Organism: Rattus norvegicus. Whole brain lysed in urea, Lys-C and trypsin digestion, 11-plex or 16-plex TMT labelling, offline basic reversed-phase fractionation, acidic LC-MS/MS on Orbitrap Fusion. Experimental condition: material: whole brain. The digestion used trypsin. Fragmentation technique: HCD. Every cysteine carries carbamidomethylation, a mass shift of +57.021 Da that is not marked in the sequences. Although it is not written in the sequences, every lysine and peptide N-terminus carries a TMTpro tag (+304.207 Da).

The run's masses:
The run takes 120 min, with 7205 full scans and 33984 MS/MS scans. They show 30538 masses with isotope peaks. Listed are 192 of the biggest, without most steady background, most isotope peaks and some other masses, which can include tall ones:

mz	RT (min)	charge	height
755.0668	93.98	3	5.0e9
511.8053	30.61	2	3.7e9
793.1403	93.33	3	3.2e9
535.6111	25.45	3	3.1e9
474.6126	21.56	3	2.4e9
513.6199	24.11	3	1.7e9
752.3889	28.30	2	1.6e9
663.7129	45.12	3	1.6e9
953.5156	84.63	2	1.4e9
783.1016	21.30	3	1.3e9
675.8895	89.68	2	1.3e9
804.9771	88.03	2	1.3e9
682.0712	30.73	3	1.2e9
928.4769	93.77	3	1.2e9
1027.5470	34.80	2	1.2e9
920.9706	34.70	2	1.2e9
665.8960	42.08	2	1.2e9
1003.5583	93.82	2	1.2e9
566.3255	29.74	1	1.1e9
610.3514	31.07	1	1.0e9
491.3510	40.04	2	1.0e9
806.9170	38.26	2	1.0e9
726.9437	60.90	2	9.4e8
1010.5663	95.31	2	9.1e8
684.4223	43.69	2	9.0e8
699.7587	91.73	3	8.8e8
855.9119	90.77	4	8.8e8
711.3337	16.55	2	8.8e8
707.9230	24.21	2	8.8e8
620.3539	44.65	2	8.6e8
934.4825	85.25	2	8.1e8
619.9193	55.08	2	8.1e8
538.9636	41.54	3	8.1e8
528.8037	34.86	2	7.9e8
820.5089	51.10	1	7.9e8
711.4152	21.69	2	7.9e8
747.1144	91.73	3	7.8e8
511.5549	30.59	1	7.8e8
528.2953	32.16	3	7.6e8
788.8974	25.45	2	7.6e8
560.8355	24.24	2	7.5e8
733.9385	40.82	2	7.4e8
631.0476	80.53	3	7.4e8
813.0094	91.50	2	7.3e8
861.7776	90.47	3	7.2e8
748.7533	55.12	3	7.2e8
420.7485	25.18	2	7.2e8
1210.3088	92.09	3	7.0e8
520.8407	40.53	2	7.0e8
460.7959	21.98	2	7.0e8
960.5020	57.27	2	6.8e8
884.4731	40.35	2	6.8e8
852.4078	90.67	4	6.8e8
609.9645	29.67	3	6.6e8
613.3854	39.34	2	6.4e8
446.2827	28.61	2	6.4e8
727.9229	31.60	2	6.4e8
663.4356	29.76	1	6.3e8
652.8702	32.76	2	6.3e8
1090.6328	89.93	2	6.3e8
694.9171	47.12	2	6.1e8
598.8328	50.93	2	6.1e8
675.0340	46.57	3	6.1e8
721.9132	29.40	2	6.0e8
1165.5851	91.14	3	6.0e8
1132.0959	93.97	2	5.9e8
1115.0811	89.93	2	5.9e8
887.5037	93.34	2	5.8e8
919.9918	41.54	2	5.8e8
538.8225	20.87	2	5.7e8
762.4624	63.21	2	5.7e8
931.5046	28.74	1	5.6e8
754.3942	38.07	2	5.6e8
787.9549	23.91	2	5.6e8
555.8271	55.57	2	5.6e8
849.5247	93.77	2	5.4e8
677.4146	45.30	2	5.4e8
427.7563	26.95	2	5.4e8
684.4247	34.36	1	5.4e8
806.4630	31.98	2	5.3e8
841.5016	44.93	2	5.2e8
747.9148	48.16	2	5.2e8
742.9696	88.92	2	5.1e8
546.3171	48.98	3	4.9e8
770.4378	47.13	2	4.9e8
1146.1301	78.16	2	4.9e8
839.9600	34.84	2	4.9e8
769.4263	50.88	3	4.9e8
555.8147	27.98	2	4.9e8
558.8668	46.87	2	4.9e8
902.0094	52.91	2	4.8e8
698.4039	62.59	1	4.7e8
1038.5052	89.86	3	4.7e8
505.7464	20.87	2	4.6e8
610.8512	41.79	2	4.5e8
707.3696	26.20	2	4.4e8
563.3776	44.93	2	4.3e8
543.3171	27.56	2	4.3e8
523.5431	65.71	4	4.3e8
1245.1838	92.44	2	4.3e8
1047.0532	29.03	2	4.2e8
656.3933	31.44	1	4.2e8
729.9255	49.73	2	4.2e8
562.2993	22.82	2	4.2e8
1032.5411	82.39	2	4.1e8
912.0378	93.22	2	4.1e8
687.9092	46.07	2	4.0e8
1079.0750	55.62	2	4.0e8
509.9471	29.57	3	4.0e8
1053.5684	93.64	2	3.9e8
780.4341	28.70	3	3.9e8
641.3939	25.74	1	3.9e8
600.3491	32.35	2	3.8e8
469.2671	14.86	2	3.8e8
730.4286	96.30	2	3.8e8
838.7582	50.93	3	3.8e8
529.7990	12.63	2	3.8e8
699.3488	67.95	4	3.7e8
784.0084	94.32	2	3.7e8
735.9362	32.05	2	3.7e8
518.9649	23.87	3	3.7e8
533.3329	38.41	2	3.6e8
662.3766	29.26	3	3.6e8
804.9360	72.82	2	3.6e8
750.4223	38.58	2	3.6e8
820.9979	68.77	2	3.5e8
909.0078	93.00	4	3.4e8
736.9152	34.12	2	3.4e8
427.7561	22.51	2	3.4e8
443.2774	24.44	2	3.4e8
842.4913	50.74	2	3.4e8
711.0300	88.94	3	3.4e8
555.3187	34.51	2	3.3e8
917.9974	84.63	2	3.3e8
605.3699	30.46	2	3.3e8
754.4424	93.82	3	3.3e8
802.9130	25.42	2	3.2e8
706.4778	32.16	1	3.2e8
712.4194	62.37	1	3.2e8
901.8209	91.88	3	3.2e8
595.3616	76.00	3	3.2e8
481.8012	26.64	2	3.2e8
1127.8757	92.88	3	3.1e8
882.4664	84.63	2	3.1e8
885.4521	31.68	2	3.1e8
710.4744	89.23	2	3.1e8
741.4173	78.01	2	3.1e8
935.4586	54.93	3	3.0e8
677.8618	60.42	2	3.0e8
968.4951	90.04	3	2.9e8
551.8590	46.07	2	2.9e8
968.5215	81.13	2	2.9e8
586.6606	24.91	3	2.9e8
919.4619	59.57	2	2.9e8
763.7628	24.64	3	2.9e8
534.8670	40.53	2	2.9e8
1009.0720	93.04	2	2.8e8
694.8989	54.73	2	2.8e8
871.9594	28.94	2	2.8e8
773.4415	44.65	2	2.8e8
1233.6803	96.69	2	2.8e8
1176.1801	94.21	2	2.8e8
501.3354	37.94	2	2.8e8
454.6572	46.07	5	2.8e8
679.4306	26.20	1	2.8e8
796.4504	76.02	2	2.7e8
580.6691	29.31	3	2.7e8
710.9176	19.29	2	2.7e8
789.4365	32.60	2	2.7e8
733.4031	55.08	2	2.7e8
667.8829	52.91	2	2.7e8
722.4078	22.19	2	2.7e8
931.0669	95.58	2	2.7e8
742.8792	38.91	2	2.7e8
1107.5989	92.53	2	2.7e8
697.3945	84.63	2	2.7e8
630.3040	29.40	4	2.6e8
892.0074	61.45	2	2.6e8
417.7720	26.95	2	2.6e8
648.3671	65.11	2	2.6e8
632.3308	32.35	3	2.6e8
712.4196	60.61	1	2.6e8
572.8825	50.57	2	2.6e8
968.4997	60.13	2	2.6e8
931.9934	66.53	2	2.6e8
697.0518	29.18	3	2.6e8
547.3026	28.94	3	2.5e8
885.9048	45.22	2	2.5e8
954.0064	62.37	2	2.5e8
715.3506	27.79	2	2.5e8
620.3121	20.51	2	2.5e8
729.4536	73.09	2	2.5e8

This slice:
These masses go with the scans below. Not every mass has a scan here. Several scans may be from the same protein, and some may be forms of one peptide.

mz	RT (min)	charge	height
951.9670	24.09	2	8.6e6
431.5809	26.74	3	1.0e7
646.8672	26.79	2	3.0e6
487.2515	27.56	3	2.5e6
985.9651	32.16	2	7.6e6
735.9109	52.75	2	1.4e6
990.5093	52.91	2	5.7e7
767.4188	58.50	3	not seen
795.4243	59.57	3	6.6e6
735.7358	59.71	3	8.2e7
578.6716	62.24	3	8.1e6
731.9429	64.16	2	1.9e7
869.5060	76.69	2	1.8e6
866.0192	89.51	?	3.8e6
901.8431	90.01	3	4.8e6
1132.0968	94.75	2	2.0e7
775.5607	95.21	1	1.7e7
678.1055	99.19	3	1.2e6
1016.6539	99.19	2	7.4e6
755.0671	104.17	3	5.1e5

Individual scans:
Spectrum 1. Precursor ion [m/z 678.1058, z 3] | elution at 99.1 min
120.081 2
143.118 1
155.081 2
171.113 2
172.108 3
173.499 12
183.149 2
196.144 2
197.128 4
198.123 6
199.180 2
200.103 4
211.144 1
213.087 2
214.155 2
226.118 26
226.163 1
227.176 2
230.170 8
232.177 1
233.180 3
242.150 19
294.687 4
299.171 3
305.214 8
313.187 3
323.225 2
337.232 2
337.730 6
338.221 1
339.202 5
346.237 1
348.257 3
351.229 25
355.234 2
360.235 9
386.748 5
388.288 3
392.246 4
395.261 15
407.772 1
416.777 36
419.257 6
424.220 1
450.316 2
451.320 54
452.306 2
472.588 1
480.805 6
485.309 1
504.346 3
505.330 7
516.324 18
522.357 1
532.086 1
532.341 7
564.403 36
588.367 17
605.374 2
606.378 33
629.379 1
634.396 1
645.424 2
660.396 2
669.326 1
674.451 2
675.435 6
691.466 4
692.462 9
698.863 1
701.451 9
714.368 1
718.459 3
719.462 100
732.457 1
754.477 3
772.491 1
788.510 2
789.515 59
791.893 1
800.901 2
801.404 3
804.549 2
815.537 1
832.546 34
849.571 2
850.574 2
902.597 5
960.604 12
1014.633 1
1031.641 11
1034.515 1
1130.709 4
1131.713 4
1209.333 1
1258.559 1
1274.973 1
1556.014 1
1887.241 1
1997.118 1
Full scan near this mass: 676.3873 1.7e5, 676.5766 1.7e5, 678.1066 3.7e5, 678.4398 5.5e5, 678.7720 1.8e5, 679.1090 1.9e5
Top hit: SLTLLQAVLPQIK 0.99
Fragment annotation:
ion	m/z
y1	451.320
y1++	226.163
y2	564.403
y3	692.462
y4	789.515
y4++	395.261
y5	902.597
b1	392.246
b2	505.330
b3	606.378
b4	719.462
b5	832.546
b6	960.604
b7	1031.641
b8	1130.709
y3-H2O	674.451
y3-NH3	675.435
y3-NH3++	338.221
y4-NH3	772.491
y4-NH3++	386.748
b3-H2O	588.367
b4-H2O	701.451
a4	691.466
a5	804.549
internal AV-CO	143.118
internal AV	171.113
internal QA-CO	172.108
internal LP-CO	183.149
internal PQ-CO	198.123
internal LL-CO	199.180
internal QA	200.103
internal LP	211.144
internal LQ-CO	214.155
internal PQ	226.118
internal LL	227.176
internal LQ	242.150
internal QAV	299.171
internal LQA	313.187
internal LPQ	339.202
internal LLQ	355.234
tag ion	305.214
b8 isotope	1131.713

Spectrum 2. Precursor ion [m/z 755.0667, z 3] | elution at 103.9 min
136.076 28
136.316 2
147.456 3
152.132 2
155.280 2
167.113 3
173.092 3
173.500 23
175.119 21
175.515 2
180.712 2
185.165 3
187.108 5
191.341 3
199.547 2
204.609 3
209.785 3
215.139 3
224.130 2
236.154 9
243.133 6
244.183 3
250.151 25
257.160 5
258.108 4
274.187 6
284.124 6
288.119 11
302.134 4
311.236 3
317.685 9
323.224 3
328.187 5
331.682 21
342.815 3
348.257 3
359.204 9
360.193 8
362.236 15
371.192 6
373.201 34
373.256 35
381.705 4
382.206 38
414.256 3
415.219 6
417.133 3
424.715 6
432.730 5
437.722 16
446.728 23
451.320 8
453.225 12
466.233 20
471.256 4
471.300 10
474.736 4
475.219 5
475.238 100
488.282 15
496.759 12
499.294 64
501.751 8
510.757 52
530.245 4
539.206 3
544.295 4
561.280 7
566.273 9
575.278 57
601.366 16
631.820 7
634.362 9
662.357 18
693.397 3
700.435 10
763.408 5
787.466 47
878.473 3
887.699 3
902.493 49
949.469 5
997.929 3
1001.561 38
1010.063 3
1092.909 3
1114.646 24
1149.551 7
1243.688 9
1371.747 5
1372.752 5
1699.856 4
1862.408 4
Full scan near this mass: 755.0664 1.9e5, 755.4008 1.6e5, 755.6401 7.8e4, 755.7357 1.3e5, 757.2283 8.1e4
Top hit: GHYTEGAELVDSVLDVVR 0.99
Fragment annotation:
ion	m/z
y1	175.119
y2	274.187
y3	373.256
y4	488.282
y5	601.366
y6	700.435
y7	787.466
y8	902.493
y9	1001.561
y10	1114.646
y11	1243.688
y13	1371.747
b1	362.236
b2	499.294
b2++	250.151
b3	662.357
b3++	331.682
b4	763.408
b4++	382.206
b5++	446.728
b6	949.469
b6++	475.238
b7++	510.757
b8	1149.551
b8++	575.278
b9++	631.820
y2-NH3	257.160
y4-NH3	471.256
b4-H2O++	373.201
b5-H2O++	437.722
b6-H2O++	466.233
b7-H2O++	501.751
b8-H2O++	566.273
a2	471.300
a3	634.362
internal SV	187.108
internal EL-CO	215.139
internal EL	243.133
internal EGA	258.108
internal VDS-H2O	284.124
internal TEG	288.119
internal VDS	302.134
internal LVD	328.187
internal GAEL	371.192
internal LVDS	415.219
Imm-Y	136.076
y13 isotope	1372.752

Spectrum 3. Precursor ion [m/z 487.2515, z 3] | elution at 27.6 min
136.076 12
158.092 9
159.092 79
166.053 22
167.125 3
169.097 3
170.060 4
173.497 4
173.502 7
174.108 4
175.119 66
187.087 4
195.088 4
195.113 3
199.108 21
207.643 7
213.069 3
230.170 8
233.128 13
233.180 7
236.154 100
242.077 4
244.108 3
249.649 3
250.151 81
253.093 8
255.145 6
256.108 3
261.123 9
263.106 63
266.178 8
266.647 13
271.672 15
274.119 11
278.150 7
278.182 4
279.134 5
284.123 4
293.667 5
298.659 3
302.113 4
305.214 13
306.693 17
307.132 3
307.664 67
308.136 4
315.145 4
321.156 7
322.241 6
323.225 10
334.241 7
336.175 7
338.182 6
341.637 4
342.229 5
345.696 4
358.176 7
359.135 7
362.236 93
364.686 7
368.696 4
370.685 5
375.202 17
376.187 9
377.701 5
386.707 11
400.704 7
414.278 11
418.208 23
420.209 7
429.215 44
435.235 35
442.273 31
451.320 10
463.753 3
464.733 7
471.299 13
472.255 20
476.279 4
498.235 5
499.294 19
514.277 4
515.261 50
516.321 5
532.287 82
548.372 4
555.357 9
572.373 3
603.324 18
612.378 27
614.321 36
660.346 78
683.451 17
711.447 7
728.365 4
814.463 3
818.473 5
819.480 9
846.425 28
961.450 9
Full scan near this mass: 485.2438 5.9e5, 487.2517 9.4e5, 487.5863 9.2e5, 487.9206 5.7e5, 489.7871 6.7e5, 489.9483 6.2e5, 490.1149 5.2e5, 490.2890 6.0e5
Top hit: GHDWGAPPYR 0.99
Fragment annotation:
ion	m/z
y1	175.119
y2	338.182
y3	435.235
y4	532.287
y4++	266.647
y5	603.324
y6	660.346
y7	846.425
y8	961.450
b1	362.236
b2	499.294
b2++	250.151
b3	614.321
b3++	307.664
b4++	400.704
b5++	429.215
b6++	464.733
y1-NH3	158.092
y2-NH3	321.156
y3-NH3	418.208
y4-H2O	514.277
y4-NH3	515.261
b3-H2O++	298.659
b5-H2O++	420.209
a1	334.241
a2	471.299
internal AP	169.097
internal PP	195.113
internal PY-CO	233.128
internal WG	244.108
internal HD	253.093
internal PY	261.123
internal DW-CO	274.119
internal DW	302.113
internal WGA	315.145
internal PPY	358.176
internal DWG	359.135
Imm-Y	136.076
Imm-W	159.092
tag ion	305.214

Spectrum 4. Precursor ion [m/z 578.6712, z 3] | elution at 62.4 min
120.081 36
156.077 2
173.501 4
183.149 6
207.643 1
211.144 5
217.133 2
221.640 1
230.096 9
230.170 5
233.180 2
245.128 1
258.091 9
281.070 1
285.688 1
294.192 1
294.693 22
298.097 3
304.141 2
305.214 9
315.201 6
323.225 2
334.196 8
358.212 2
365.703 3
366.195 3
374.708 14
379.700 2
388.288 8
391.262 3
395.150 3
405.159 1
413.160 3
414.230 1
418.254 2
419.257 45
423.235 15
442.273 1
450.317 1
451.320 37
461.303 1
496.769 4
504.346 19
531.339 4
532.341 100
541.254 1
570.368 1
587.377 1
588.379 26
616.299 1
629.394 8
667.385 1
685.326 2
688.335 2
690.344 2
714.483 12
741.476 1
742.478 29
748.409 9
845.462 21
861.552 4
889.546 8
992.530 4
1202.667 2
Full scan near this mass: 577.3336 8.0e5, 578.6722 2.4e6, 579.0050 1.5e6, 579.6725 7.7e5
Top hit: NIPIFPCHK 0.99
Fragment annotation:
ion	m/z
y1	451.320
y2	588.379
y2++	294.693
y3	748.409
y3++	374.708
y4	845.462
y4++	423.235
y5	992.530
y5++	496.769
y7	1202.667
b1	419.257
b2	532.341
b3	629.394
b4	742.478
b5	889.546
y2-H2O	570.368
y3-NH3++	366.195
a1	391.262
a2	504.346
a4	714.483
a5	861.552
internal IP-CO	183.149
internal IP	211.144
internal FP-CO	217.133
internal PC-CO	230.096
internal FP	245.128
internal PC	258.091
internal CH	298.097
internal PIF	358.212
internal PCH	395.150
internal FPC	405.159
Imm-F	120.081
tag ion	305.214

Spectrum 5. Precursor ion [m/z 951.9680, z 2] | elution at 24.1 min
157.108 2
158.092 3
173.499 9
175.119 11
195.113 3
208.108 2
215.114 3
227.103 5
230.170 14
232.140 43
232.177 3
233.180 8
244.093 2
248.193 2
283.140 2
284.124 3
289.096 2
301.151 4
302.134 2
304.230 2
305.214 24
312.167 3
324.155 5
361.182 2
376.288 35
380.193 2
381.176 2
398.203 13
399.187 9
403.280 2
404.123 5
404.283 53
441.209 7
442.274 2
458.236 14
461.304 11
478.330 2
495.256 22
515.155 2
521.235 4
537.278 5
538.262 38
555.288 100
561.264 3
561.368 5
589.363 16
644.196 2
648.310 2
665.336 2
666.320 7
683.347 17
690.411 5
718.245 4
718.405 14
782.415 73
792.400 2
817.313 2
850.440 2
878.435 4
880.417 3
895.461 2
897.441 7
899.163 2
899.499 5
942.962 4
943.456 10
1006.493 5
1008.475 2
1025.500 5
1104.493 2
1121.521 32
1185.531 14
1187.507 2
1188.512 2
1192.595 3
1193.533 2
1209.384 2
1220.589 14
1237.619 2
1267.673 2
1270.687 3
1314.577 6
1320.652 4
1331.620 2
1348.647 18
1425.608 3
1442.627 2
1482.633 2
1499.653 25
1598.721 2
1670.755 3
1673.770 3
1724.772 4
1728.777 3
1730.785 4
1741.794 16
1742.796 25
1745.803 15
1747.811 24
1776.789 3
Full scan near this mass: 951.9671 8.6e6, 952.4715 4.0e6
Top hit: VGQECQDVQPPEGR 0.99
Fragment annotation:
ion	m/z
y1	175.119
y2	232.140
y3	361.182
y4	458.236
y5	555.288
y6	683.347
y7	782.415
y8	897.441
y9	1025.500
y10	1185.531
y11	1314.577
y12	1442.627
y13	1499.653
b1	404.283
b2	461.304
b3	589.363
b4	718.405
b5	878.435
b6	1006.493
b7	1121.521
b8	1220.589
b9	1348.647
y1-H2O	157.108
y1-NH3	158.092
y2-NH3	215.114
y4-NH3	441.209
y5-H2O	537.278
y5-NH3	538.262
y6-H2O	665.336
y6-NH3	666.320
y8-NH3	880.417
y9-NH3	1008.475
y12-NH3	1425.608
y13-NH3	1482.633
b7-NH3	1104.493
b9-NH3	1331.620
a1	376.288
a3	561.368
a4	690.411
a5	850.440
a8	1192.595
a9	1320.652
p-H2O++	942.962
p-NH3++	943.456
internal PP	195.113
internal PE	227.103
internal QD	244.093
internal PEG	284.124
internal CQ	289.096
internal PPE	324.155
internal PPEG	381.176
internal CQD	404.123
tag ion	305.214

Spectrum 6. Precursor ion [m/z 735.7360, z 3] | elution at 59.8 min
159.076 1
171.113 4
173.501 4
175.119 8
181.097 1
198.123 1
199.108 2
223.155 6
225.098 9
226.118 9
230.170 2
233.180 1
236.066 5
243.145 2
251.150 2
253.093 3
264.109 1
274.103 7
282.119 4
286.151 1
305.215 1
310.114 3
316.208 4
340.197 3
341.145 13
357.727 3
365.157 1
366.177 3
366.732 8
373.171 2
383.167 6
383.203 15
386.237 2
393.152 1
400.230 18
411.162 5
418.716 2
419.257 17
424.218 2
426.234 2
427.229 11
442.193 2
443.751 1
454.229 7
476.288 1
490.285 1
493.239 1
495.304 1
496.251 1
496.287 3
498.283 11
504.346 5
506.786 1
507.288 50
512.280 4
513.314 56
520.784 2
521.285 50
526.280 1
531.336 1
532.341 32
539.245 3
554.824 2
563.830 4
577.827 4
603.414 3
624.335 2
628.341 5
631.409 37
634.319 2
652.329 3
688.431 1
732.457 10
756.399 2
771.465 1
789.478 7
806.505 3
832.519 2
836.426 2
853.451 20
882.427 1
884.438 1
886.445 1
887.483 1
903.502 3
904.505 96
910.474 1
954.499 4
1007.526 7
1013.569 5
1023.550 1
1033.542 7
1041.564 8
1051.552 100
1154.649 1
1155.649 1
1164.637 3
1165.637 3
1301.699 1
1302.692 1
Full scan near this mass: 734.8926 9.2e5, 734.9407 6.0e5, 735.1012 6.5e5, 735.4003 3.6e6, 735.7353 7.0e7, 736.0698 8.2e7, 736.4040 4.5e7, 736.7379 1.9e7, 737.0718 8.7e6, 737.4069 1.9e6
Top hit: NLVTGDHIPTPQDLPQR 0.99
Fragment annotation:
ion	m/z
y1	175.119
y3	400.230
y4	513.314
y5	628.341
y6	756.399
y7	853.451
y7++	427.229
y8	954.499
y9	1051.552
y9++	526.280
y10	1164.637
y11	1301.699
b1	419.257
b2	532.341
b3	631.409
b4	732.457
b5	789.478
b6	904.505
b7	1041.564
b7++	521.285
b8	1154.649
b8++	577.827
y2-NH3	286.151
y3-NH3	383.203
y4-H2O	495.304
y4-NH3	496.287
y7-NH3	836.426
y7-NH3++	418.716
y9-H2O	1033.542
b5-H2O	771.465
b6-NH3	887.483
b7-H2O	1023.550
b7-H2O++	512.280
b16-NH3++	1007.526
a2	504.346
a3	603.414
a7	1013.569
internal TG	159.076
internal PT-CO	171.113
internal PT-H2O	181.097
internal PQ-CO	198.123
internal PT	199.108
internal HI-CO	223.155
internal DH-CO	225.098
internal PQ	226.118
internal HI	251.150
internal DH	253.093
internal TGD	274.103
internal GDH	310.114
internal PQD	341.145
internal DHI	366.177
internal VTGD	373.171
internal TGDH	411.162
internal PTPQ	424.218
internal TPQD	442.193
internal PQDL	454.229
internal PTPQD	539.245
internal PTPQDL	652.329
tag ion	305.215
b8 isotope	1155.649
y10 isotope	1165.637
y11 isotope	1302.692

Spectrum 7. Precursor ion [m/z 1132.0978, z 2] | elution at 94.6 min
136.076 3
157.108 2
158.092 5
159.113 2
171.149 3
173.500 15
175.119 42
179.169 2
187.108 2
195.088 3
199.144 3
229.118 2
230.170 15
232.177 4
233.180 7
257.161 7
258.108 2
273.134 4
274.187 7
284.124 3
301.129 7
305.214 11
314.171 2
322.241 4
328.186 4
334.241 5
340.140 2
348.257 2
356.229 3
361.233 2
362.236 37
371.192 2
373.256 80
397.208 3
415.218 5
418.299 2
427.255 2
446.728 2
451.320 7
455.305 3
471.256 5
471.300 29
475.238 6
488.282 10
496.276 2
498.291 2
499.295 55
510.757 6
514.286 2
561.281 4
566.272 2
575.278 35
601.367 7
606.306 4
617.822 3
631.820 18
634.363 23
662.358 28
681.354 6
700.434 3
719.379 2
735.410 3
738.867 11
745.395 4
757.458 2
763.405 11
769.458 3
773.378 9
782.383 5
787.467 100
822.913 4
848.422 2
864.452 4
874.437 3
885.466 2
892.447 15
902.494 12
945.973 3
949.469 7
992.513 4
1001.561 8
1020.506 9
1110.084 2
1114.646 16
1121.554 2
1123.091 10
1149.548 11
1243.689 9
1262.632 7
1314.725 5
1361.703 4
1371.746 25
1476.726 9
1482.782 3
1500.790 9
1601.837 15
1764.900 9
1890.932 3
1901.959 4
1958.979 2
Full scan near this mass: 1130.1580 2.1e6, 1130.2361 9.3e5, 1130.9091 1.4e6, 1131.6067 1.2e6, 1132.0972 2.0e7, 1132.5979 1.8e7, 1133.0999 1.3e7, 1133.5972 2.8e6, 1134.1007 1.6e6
The same neutral mass as scan 2, at another charge, but 9 min earlier. Recurring here: scan 2's y5, y6, y7, y8, y9, y10, y11 and y13.
Top hit: GHYTEGAELVDSVLDVVR 0.99
Fragment annotation:
ion	m/z
y1	175.119
y2	274.187
y3	373.256
y4	488.282
y5	601.367
y6	700.434
y7	787.467
y8	902.494
y9	1001.561
y10	1114.646
y11	1243.689
y12	1314.725
y13	1371.746
y14	1500.790
y15	1601.837
y16	1764.900
y17	1901.959
b1	362.236
b2	499.295
b3	662.358
b4	763.405
b5	892.447
b6	949.469
b7	1020.506
b8	1149.548
b9	1262.632
b9++	631.820
b10	1361.703
b10++	681.354
b11	1476.726
b11++	738.867
b12++	782.383
b15	1890.932
b15++	945.973
y1-H2O	157.108
y1-NH3	158.092
y2-NH3	257.161
y3-NH3	356.229
y4-NH3	471.256
y7-H2O	769.458
y8-NH3	885.466
y14-H2O	1482.782
b4-H2O	745.395
b5-H2O	874.437
b12-H2O++	773.378
b13-H2O++	822.913
a1	334.241
a2	471.300
a3	634.363
a4	735.410
a5	864.452
a7	992.513
a8	1121.554
p-H2O++	1123.091
internal SV-CO	159.113
internal VV-CO	171.149
internal SV	187.108
internal VV	199.144
internal LD	229.118
internal EGA	258.108
internal HY-CO	273.134
internal HY	301.129
internal AEL	314.171
internal LVD	328.186
internal GAEL	371.192
internal LVDS	415.218
internal VLDV	427.255
Imm-Y	136.076
tag ion	305.214

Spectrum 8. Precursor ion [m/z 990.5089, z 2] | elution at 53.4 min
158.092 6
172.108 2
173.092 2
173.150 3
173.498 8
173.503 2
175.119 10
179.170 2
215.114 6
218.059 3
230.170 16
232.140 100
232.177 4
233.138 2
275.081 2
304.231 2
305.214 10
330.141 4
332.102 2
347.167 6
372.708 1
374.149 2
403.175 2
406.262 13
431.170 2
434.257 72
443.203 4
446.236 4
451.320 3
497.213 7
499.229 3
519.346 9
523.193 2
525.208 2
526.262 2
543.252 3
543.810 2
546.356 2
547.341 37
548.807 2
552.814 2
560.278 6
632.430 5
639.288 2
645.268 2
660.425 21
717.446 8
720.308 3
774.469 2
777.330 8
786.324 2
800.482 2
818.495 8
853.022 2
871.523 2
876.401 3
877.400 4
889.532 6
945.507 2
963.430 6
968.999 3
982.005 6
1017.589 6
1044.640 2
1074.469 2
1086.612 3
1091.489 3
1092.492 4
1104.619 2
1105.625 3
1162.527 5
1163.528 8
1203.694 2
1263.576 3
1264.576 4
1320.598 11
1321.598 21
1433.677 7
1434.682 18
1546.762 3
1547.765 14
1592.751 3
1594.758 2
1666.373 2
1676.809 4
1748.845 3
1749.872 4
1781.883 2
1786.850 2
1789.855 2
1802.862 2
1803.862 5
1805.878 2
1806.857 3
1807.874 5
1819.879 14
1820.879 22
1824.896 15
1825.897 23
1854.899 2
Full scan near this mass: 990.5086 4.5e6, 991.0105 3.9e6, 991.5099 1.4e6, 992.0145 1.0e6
Top hit: EILGTAQSVGCNVDGR 0.99
Fragment annotation:
ion	m/z
y1	175.119
y2	232.140
y3	347.167
y4	446.236
y5	560.278
y6	720.308
y7	777.330
y8	876.401
y9	963.430
y10	1091.489
y11	1162.527
y12	1263.576
y13	1320.598
y14	1433.677
y15	1546.762
b1	434.257
b2	547.341
b3	660.425
b4	717.446
b5	818.495
b6	889.532
b7	1017.589
b8	1104.619
b9	1203.694
y1-NH3	158.092
y2-NH3	215.114
y3-NH3	330.141
y5-NH3	543.252
y10-NH3	1074.469
b5-H2O	800.482
b6-H2O	871.523
b8-H2O	1086.612
a1	406.262
a2	519.346
a3	632.430
p-NH3++	982.005
internal TA	173.092
internal GC	218.059
internal CN	275.081
internal GCN	332.102
internal CNV	374.149
internal VGCN	431.170
tag ion	305.214
y10 isotope	1092.492
b8 isotope	1105.625
y12 isotope	1264.576

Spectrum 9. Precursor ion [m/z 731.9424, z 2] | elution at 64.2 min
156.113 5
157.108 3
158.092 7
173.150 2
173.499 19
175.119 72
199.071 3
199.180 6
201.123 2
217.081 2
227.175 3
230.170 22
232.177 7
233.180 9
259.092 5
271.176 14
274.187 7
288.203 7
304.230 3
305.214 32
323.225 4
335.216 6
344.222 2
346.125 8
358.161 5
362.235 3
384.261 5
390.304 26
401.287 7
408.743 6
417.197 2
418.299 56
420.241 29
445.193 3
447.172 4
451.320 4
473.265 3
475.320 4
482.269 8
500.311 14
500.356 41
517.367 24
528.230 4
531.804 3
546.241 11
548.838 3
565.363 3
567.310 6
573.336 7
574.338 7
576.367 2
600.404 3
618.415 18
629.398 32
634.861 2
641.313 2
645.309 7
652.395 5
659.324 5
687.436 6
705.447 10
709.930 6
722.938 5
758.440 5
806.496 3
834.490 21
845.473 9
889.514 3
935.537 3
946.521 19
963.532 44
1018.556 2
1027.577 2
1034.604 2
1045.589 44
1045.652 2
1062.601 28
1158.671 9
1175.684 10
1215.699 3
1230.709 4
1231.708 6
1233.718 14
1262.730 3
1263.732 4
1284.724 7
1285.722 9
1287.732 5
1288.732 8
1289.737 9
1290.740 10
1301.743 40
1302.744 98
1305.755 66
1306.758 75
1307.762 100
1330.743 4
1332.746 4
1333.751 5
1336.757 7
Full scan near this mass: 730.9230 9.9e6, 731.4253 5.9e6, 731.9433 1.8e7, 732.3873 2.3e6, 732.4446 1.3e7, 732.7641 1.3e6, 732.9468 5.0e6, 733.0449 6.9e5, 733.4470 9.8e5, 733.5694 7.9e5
Top hit: IVTSEEVIIR 0.99
Fragment annotation:
ion	m/z
y1	175.119
y2	288.203
y3	401.287
y4	500.356
y5	629.398
y6	758.440
y7	845.473
y8	946.521
y9	1045.589
b1	418.299
b2	517.367
b3	618.415
b4	705.447
b5	834.490
b6	963.532
b7	1062.601
b8	1175.684
y1-H2O	157.108
y1-NH3	158.092
y2-NH3	271.176
y3-NH3	384.261
y9-H2O	1027.577
b3-H2O	600.404
b4-H2O	687.436
a1	390.304
a5	806.496
a6	935.537
a7	1034.604
p-H2O++	722.938
internal SEE	346.125
internal EEV	358.161
internal VTSE	417.197
internal SEEV	445.193
internal TSEE	447.172
tag ion	305.214

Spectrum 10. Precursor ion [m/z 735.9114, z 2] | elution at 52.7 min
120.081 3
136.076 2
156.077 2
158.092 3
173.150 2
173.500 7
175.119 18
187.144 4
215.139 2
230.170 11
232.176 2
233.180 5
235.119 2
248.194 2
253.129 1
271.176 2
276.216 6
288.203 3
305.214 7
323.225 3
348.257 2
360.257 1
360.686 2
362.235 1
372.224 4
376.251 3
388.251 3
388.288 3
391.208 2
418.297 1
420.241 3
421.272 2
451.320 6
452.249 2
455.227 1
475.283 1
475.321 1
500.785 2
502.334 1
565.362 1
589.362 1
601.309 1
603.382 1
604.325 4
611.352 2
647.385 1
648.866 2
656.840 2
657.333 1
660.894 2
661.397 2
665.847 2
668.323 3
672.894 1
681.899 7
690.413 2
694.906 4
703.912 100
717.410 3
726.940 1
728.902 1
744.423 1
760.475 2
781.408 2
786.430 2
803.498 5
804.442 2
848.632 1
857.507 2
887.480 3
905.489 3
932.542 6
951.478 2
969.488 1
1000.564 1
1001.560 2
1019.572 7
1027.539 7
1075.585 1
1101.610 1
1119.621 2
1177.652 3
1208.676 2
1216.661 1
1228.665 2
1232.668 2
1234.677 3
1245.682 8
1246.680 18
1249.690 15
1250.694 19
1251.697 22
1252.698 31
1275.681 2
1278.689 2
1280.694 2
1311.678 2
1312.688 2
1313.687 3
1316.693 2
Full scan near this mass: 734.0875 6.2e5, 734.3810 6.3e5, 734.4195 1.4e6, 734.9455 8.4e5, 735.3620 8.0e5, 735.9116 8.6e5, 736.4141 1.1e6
Top hit: M(ox)SELSTITLR 0.90
Fragment annotation:
ion	m/z
y1	175.119
y2	288.203
y4	502.334
y5	603.382
y6	690.413
y7	803.498
y8	932.542
y9	1019.572
b1	452.249
b3	668.323
b4	781.408
b6	969.488
y1-NH3	158.092
y2-NH3	271.176
y3-NH3	372.224
y9-H2O	1001.560
b2-CH4SO	475.283
b3-CH4SO	604.325
b4-CH4SO	717.410
b5-CH4SO	804.442
b6-CH4SO	905.489
b6-H2O	951.478
b8-CH4SO	1119.621
b9-H2O	1278.689
p-CH4SO++	703.912
tag ion	305.214

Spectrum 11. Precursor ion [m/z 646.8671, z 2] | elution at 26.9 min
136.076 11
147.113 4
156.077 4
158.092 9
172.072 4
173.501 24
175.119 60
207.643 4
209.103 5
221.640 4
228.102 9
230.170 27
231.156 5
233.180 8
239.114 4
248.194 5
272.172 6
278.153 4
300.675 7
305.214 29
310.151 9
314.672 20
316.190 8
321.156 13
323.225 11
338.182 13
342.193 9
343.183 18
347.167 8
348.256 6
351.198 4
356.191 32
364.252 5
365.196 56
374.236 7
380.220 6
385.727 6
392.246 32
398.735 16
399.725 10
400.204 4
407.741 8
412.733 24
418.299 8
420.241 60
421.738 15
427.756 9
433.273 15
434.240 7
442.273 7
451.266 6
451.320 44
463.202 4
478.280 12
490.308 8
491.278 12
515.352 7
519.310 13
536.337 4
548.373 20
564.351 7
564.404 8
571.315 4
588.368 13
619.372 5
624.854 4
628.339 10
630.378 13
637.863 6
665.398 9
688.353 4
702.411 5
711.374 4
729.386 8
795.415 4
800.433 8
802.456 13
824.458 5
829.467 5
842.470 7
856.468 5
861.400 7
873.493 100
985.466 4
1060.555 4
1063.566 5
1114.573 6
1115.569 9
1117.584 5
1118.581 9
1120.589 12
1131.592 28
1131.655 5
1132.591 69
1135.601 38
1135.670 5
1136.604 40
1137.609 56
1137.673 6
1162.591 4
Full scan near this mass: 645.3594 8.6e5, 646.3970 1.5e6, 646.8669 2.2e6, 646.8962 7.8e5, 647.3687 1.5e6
Top hit: DAHTLIYR 0.99
Fragment annotation:
ion	m/z
y1	175.119
y2	338.182
y3	451.266
y4	564.351
y5	665.398
y6	802.456
y7	873.493
b1	420.241
b2	491.278
b3	628.339
b4	729.386
b4++	365.196
b5	842.470
b5++	421.738
b6++	478.280
y1-NH3	158.092
y2-NH3	321.156
y3-NH3	434.240
y7-NH3	856.468
b4-H2O	711.374
b4-H2O++	356.191
b5-H2O	824.458
b5-H2O++	412.733
a1	392.246
p-H2O++	637.863
internal AHT	310.151
Imm-Y	136.076
tag ion	305.214

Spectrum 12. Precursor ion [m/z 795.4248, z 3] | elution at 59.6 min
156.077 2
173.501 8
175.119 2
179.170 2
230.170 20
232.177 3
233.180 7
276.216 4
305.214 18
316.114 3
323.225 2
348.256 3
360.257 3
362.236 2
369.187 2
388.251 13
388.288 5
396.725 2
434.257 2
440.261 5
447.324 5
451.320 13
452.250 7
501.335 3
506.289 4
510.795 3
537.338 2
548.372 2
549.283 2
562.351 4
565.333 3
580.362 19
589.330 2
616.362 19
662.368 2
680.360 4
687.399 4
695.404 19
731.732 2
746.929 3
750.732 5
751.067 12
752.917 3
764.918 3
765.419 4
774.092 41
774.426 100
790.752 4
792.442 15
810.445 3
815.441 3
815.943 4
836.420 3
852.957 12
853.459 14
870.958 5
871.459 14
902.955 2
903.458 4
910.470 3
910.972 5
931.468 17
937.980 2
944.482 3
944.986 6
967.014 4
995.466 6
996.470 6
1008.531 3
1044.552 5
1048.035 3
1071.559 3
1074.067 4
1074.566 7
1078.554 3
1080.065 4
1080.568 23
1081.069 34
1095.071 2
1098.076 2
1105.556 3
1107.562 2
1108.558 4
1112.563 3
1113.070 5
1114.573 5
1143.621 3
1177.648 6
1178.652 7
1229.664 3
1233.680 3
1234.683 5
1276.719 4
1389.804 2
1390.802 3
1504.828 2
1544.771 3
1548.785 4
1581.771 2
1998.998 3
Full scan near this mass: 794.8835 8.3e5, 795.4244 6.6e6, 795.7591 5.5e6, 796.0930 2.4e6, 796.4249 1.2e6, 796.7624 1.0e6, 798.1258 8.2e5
Top hit: M(ox)LDAEDIVGTARPDEK 0.99
Fragment annotation:
ion	m/z
y1	451.320
y2	580.362
y4	792.442
y4++	396.725
y8	1177.648
y8++	589.330
y9	1276.719
y10	1389.804
y10++	695.404
y11	1504.828
y11++	752.917
y13++	852.957
y14++	910.470
y15++	967.014
b1	452.250
b2	565.333
b3	680.360
b6	995.466
b7	1108.558
b14++	902.955
y2-H2O	562.351
y4-H2O	774.426
b2-CH4SO	501.335
b3-CH4SO	616.362
b4-CH4SO	687.399
b6-CH4SO	931.468
b7-CH4SO	1044.552
b8-CH4SO	1143.621
a2	537.338
p-CH4SO+++	774.092
internal DAE	316.114
internal RPD	369.187
tag ion	305.214
y13++ isotope	853.459
b14++ isotope	903.458
y14++ isotope	910.972
b6 isotope	996.470
y8 isotope	1178.652
y10 isotope	1390.802

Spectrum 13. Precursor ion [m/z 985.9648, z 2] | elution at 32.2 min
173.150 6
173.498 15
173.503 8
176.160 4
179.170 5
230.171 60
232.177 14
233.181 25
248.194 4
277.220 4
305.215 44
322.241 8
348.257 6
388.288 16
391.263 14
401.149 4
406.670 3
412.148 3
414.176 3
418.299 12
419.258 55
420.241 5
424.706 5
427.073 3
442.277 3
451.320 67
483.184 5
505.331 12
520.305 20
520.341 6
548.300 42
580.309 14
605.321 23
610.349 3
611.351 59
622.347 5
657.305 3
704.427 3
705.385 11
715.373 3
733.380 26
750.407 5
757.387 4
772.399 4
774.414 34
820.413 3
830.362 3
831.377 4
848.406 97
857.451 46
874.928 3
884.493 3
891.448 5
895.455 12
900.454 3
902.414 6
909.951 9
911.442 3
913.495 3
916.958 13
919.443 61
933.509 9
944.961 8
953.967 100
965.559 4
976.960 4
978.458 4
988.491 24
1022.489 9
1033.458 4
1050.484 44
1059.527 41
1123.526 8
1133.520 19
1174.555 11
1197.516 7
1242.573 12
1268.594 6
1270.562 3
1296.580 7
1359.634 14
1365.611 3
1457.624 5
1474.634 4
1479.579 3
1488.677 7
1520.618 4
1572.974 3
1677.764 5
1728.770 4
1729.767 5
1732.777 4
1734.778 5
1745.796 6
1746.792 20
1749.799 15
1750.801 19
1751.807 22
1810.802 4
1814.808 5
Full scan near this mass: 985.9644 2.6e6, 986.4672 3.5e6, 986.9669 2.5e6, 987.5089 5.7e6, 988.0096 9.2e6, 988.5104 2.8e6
Top hit: NEGQDAMM(ox)YCK 0.99
Fragment annotation:
ion	m/z
y1	451.320
y2	611.351
y3	774.414
y6	1123.526
b1	419.258
b2	548.300
b3	605.321
b4	733.380
b5	848.406
b6	919.443
b7	1050.484
b8	1197.516
b10	1520.618
y3-NH3	757.387
y4-CH4SO	857.451
y5-CH4SO	988.491
y6-CH4SO	1059.527
y7-CH4SO	1174.555
y9-CH4SO	1359.634
y10-CH4SO	1488.677
b4-H2O	715.373
b5-NH3	831.377
b6-NH3	902.414
b7-NH3	1033.458
b8-CH4SO	1133.520
b9-CH4SO	1296.580
a1	391.263
a2	520.305
a4	705.385
a5	820.413
a6	891.448
a7	1022.489
p-CH4SO++	953.967
p-H2O++	976.960
tag ion	305.215

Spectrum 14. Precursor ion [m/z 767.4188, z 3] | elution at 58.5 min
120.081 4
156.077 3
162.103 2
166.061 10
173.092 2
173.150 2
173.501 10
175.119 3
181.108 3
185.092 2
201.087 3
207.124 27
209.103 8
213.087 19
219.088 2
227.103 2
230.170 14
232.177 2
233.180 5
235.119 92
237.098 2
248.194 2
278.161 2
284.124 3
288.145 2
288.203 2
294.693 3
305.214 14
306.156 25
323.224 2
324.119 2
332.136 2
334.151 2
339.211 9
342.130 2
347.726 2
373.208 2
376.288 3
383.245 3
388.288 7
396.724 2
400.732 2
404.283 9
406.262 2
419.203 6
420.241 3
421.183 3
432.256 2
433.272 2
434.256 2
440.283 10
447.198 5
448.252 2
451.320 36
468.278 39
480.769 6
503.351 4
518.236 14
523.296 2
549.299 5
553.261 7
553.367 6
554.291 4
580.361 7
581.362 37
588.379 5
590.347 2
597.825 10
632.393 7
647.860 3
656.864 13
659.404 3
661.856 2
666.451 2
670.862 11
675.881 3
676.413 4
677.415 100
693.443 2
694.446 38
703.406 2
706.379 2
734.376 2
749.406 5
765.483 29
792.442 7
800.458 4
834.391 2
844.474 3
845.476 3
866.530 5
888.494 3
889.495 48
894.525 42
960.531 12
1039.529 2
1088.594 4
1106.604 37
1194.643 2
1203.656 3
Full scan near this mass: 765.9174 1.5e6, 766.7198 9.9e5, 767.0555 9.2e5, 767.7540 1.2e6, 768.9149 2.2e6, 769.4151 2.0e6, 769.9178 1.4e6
Top hit: YILAEPDPHAPDPEK 0.99
Fragment annotation:
ion	m/z
y1	451.320
y2	580.361
y3	677.415
y3++	339.211
y4	792.442
y4++	396.724
y5	889.495
y6	960.531
y6++	480.769
y7++	549.299
y8	1194.643
y8++	597.825
b1	468.278
b2	581.362
b3	694.446
b4	765.483
b5	894.525
b7	1106.604
b8	1203.656
b9++	670.862
b10++	706.379
y3-H2O	659.404
b7-H2O	1088.594
b9-H2O++	661.856
a1	440.283
a2	553.367
a3	666.451
a5	866.530
internal AE-CO	173.092
internal HA-CO	181.108
internal PD-CO	185.092
internal AE	201.087
internal PH-CO	207.124
internal HA	209.103
internal PD	213.087
internal EP	227.103
internal PH	235.119
internal APD	284.124
internal PHA	306.156
internal EPD-H2O	324.119
internal EPD	342.130
internal DPHA	421.183
internal PDPH	447.198
internal PDPHA	518.236
tag ion	305.214
Likely interfering peptide: VVEPDMSAGFCPDHK [z=3] - b2 503.351, y2 588.379, b3 632.393, y3 703.406, y4 800.458, b5 844.474

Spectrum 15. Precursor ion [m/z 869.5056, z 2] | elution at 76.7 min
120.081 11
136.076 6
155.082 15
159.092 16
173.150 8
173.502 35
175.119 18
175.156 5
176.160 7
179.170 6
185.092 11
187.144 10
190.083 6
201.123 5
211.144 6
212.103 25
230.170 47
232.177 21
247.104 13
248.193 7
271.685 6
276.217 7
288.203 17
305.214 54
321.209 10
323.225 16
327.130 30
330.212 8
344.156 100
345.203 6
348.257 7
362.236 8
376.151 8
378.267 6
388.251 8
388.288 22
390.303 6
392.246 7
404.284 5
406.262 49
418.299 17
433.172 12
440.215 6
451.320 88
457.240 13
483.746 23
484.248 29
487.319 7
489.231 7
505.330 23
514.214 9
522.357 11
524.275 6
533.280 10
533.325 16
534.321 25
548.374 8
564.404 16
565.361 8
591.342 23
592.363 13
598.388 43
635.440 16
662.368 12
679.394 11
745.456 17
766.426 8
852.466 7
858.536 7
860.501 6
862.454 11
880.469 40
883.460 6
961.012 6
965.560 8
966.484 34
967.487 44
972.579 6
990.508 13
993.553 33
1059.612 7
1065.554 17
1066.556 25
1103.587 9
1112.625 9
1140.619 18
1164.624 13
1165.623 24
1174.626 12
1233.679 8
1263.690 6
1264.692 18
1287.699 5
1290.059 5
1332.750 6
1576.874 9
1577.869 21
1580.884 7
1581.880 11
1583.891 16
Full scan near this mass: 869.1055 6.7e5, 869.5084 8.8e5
Top hit: TVSSSNLFFK 0.99
Fragment annotation:
ion	m/z
y1	451.320
y2	598.388
y3	745.456
y4	858.536
y5	972.579
y6	1059.612
y8	1233.679
y9	1332.750
b1	406.262
b2	505.330
b3	592.363
b4	679.394
b5	766.426
b6	880.469
b7	993.553
b8	1140.619
b9	1287.699
b2-H2O	487.319
b6-H2O	862.454
a1	378.267
a7	965.560
a8	1112.625
p-H2O++	860.501
Imm-F	120.081
tag ion	305.214

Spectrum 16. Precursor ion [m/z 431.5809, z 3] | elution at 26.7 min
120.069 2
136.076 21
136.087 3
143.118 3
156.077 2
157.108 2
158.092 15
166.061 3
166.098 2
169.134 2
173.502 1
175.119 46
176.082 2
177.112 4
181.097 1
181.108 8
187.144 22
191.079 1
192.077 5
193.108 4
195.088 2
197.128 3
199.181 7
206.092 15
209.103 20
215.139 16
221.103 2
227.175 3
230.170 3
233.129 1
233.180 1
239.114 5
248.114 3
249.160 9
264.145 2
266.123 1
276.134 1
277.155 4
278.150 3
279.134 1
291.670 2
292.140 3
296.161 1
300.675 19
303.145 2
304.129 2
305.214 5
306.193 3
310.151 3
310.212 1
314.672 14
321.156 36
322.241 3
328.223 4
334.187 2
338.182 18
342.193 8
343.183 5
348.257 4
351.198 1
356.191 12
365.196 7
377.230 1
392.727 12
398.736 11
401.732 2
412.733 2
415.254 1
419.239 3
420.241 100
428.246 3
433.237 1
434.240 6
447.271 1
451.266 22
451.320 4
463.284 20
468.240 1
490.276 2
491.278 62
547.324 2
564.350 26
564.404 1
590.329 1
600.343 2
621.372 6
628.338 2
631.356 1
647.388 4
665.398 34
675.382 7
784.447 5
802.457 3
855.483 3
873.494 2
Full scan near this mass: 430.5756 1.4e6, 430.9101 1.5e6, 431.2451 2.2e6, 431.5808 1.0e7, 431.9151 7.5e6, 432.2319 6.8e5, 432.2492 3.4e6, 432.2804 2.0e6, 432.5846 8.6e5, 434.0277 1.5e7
Same neutral mass as scan 11, at another charge and at about the same time. Recurring here: that scan's b4++, y1, y2, y3, y4, y5, y6 and y7.
Top hit: DAHTLIYR 0.99
Fragment annotation:
ion	m/z
y1	175.119
y2	338.182
y3	451.266
y4	564.350
y5	665.398
y6	802.457
y6++	401.732
y7	873.494
b1	420.241
b2	491.278
b3	628.338
b3++	314.672
b4++	365.196
y1-H2O	157.108
y1-NH3	158.092
y2-NH3	321.156
y3-NH3	434.240
y4-NH3	547.324
y5-H2O	647.388
y6-H2O	784.447
y6-H2O++	392.727
y7-H2O	855.483
y7-H2O++	428.246
b4-H2O++	356.191
b5-H2O++	412.733
a2	463.284
a3	600.343
internal AH-CO	181.108
internal TL-CO	187.144
internal TL-H2O	197.128
internal LI-CO	199.181
internal AH	209.103
internal TL	215.139
internal HT-H2O	221.103
internal LI	227.175
internal HT	239.114
internal IY-CO	249.160
internal IY	277.155
internal AHT-H2O	292.140
internal AHT	310.151
internal TLI-H2O	310.212
internal TLI	328.223
Imm-Y	136.076
tag ion	305.214

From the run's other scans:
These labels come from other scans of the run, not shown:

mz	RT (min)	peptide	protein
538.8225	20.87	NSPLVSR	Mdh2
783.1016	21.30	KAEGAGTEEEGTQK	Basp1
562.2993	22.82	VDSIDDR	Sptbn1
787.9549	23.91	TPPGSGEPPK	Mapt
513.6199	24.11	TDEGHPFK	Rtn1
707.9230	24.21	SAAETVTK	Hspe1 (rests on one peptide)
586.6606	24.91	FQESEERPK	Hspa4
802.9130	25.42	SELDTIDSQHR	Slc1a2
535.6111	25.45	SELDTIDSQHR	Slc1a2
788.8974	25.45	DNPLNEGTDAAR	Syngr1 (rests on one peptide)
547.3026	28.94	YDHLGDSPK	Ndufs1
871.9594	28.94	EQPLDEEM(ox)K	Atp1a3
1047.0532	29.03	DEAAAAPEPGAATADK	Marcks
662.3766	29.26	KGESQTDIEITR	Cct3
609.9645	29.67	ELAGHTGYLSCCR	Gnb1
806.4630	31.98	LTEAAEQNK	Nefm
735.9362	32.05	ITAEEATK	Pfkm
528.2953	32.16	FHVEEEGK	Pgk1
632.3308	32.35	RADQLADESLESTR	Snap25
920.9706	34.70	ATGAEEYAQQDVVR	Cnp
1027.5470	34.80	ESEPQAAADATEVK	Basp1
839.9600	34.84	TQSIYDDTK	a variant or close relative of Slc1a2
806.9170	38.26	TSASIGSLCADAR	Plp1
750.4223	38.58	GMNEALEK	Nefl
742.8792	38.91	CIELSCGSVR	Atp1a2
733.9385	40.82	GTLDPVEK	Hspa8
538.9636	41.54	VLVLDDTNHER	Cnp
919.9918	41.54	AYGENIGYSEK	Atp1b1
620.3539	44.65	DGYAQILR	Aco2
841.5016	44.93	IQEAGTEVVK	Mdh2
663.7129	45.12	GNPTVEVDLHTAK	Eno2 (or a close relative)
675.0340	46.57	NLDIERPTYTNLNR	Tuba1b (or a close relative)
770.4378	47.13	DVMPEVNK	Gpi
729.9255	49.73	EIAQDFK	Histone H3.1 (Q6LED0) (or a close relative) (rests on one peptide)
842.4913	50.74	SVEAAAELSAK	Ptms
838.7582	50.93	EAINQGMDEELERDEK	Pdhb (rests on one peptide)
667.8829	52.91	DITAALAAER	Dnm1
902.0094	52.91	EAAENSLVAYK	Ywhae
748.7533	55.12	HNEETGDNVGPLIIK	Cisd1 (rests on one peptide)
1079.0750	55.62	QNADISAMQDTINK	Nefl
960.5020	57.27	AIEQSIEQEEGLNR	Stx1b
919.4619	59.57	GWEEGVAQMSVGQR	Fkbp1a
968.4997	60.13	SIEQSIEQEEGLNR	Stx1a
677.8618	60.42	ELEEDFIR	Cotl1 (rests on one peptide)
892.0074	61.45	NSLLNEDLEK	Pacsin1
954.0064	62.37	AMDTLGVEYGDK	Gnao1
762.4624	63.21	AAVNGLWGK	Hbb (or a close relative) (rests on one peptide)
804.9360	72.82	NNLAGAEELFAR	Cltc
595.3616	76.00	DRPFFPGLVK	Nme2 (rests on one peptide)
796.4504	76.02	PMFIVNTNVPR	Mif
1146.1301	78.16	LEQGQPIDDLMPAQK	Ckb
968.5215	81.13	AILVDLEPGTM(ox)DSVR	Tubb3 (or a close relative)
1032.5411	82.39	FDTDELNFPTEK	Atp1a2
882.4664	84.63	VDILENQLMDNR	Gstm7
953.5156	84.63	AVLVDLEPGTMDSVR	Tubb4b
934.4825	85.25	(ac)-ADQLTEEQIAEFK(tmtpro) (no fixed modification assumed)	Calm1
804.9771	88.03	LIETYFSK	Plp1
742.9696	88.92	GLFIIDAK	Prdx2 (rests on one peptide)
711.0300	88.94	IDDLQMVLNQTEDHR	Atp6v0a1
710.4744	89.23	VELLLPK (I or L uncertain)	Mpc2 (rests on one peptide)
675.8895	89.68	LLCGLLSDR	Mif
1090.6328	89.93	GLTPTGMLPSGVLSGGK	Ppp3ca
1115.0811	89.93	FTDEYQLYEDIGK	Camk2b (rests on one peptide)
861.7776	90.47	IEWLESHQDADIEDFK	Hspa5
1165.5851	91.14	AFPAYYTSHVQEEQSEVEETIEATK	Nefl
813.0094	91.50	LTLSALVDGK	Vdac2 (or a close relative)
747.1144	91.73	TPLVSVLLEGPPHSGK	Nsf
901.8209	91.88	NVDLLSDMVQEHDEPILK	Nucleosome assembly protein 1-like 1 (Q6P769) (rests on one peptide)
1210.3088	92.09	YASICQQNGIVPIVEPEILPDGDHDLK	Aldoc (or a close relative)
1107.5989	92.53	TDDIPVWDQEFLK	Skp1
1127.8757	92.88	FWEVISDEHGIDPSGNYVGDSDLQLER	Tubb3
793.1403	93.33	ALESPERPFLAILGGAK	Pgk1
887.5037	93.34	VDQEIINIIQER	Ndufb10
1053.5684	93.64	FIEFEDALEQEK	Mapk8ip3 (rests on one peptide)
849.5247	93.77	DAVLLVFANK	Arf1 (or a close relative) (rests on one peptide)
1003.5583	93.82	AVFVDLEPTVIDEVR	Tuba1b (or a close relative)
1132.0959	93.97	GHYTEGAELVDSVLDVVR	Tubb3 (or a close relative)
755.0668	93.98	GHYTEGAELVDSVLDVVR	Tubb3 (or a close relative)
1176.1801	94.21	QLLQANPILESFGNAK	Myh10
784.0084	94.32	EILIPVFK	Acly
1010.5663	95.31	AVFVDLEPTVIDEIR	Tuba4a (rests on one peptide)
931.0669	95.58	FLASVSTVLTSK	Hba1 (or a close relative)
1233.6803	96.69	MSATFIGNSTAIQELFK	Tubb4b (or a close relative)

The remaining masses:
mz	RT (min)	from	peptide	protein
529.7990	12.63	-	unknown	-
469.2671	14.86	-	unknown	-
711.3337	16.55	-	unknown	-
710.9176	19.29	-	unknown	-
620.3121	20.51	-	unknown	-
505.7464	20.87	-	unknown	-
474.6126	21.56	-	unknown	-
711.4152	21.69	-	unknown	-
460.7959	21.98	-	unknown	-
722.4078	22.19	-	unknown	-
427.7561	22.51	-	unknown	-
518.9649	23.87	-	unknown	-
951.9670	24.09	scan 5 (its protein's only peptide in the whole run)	VGQECQDVQPPEGR	Plekhb1 (rests on one peptide)
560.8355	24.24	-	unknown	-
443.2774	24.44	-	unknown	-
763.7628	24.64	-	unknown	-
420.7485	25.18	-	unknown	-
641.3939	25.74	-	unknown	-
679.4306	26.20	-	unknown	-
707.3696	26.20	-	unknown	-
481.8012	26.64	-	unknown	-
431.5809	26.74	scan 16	DAHTLIYR	Mrpl39
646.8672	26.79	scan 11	DAHTLIYR	Mrpl39
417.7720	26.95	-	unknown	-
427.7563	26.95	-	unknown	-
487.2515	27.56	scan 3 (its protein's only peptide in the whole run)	GHDWGAPPYR	Susd2 (rests on one peptide)
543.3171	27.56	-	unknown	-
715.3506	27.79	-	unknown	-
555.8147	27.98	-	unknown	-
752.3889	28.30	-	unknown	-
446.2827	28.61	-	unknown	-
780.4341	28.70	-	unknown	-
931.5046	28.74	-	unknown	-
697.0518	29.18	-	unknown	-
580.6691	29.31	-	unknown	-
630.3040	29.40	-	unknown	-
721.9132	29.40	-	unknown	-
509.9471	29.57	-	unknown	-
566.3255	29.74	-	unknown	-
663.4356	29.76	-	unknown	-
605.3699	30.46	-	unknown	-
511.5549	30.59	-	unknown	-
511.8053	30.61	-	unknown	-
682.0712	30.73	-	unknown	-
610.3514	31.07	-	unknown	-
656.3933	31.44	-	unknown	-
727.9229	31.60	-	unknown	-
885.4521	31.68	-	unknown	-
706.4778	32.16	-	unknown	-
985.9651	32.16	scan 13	NEGQDAMM(ox)YCK	Nptn
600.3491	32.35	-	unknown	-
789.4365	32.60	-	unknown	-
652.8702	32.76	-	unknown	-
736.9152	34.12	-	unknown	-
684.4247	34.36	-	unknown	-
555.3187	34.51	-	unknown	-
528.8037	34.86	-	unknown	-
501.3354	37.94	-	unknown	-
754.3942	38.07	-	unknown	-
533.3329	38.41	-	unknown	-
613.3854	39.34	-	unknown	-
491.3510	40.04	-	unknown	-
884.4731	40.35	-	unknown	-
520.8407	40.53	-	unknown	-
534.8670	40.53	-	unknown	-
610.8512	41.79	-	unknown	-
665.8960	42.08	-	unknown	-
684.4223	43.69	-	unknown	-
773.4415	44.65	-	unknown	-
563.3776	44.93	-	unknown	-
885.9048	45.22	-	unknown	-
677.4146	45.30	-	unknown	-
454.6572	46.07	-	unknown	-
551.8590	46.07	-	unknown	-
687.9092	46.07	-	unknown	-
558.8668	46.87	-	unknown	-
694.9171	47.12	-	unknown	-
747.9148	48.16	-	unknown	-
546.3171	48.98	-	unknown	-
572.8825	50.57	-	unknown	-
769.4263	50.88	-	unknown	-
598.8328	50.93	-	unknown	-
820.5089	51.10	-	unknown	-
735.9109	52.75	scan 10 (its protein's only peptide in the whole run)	M(ox)SELSTITLR	Adcyap1r1 (rests on one peptide)
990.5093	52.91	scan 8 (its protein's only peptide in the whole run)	EILGTAQSVGCNVDGR	Rpl12 (rests on one peptide)
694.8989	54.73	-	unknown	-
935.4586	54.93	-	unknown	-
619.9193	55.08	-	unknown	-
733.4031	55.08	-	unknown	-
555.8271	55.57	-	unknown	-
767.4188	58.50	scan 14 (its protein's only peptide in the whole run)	YILAEPDPHAPDPEK	Ash2l (rests on one peptide)
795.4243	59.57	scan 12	M(ox)LDAEDIVGTARPDEK	Actn1
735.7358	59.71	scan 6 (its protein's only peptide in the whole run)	NLVTGDHIPTPQDLPQR	Ensa (rests on one peptide)
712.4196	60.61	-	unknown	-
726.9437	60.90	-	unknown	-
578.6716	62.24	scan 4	NIPIFPCHK	Rgs7
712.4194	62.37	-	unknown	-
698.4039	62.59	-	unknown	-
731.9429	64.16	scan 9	IVTSEEVIIR	Nptn
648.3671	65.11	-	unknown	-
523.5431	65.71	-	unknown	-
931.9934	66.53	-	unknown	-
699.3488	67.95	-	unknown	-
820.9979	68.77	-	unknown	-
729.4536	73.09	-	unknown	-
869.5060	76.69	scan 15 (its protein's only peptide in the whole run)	TVSSSNLFFK	Frmd5 (rests on one peptide)
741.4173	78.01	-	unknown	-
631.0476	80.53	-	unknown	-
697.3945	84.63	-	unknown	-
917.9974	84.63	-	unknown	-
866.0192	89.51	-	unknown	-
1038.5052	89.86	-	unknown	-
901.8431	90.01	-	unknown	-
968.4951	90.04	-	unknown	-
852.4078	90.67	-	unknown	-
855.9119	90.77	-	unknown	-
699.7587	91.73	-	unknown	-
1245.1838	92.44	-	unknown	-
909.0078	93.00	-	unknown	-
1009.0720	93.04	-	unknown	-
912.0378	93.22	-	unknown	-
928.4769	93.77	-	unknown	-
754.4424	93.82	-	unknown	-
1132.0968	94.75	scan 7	GHYTEGAELVDSVLDVVR	Tubb3 (or a close relative)
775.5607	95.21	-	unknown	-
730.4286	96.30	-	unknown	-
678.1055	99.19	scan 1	SLTLLQAVLPQIK	Arhgap44
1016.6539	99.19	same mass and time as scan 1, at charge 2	SLTLLQAVLPQIK	Arhgap44
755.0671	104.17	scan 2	GHYTEGAELVDSVLDVVR	Tubb3 (or a close relative)

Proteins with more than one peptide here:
- Scans 9 and 13: 2 peptides of Neuroplastin (Nptn, P97546). These scans cover residues 150-159 and 249-259 of its 393 residues.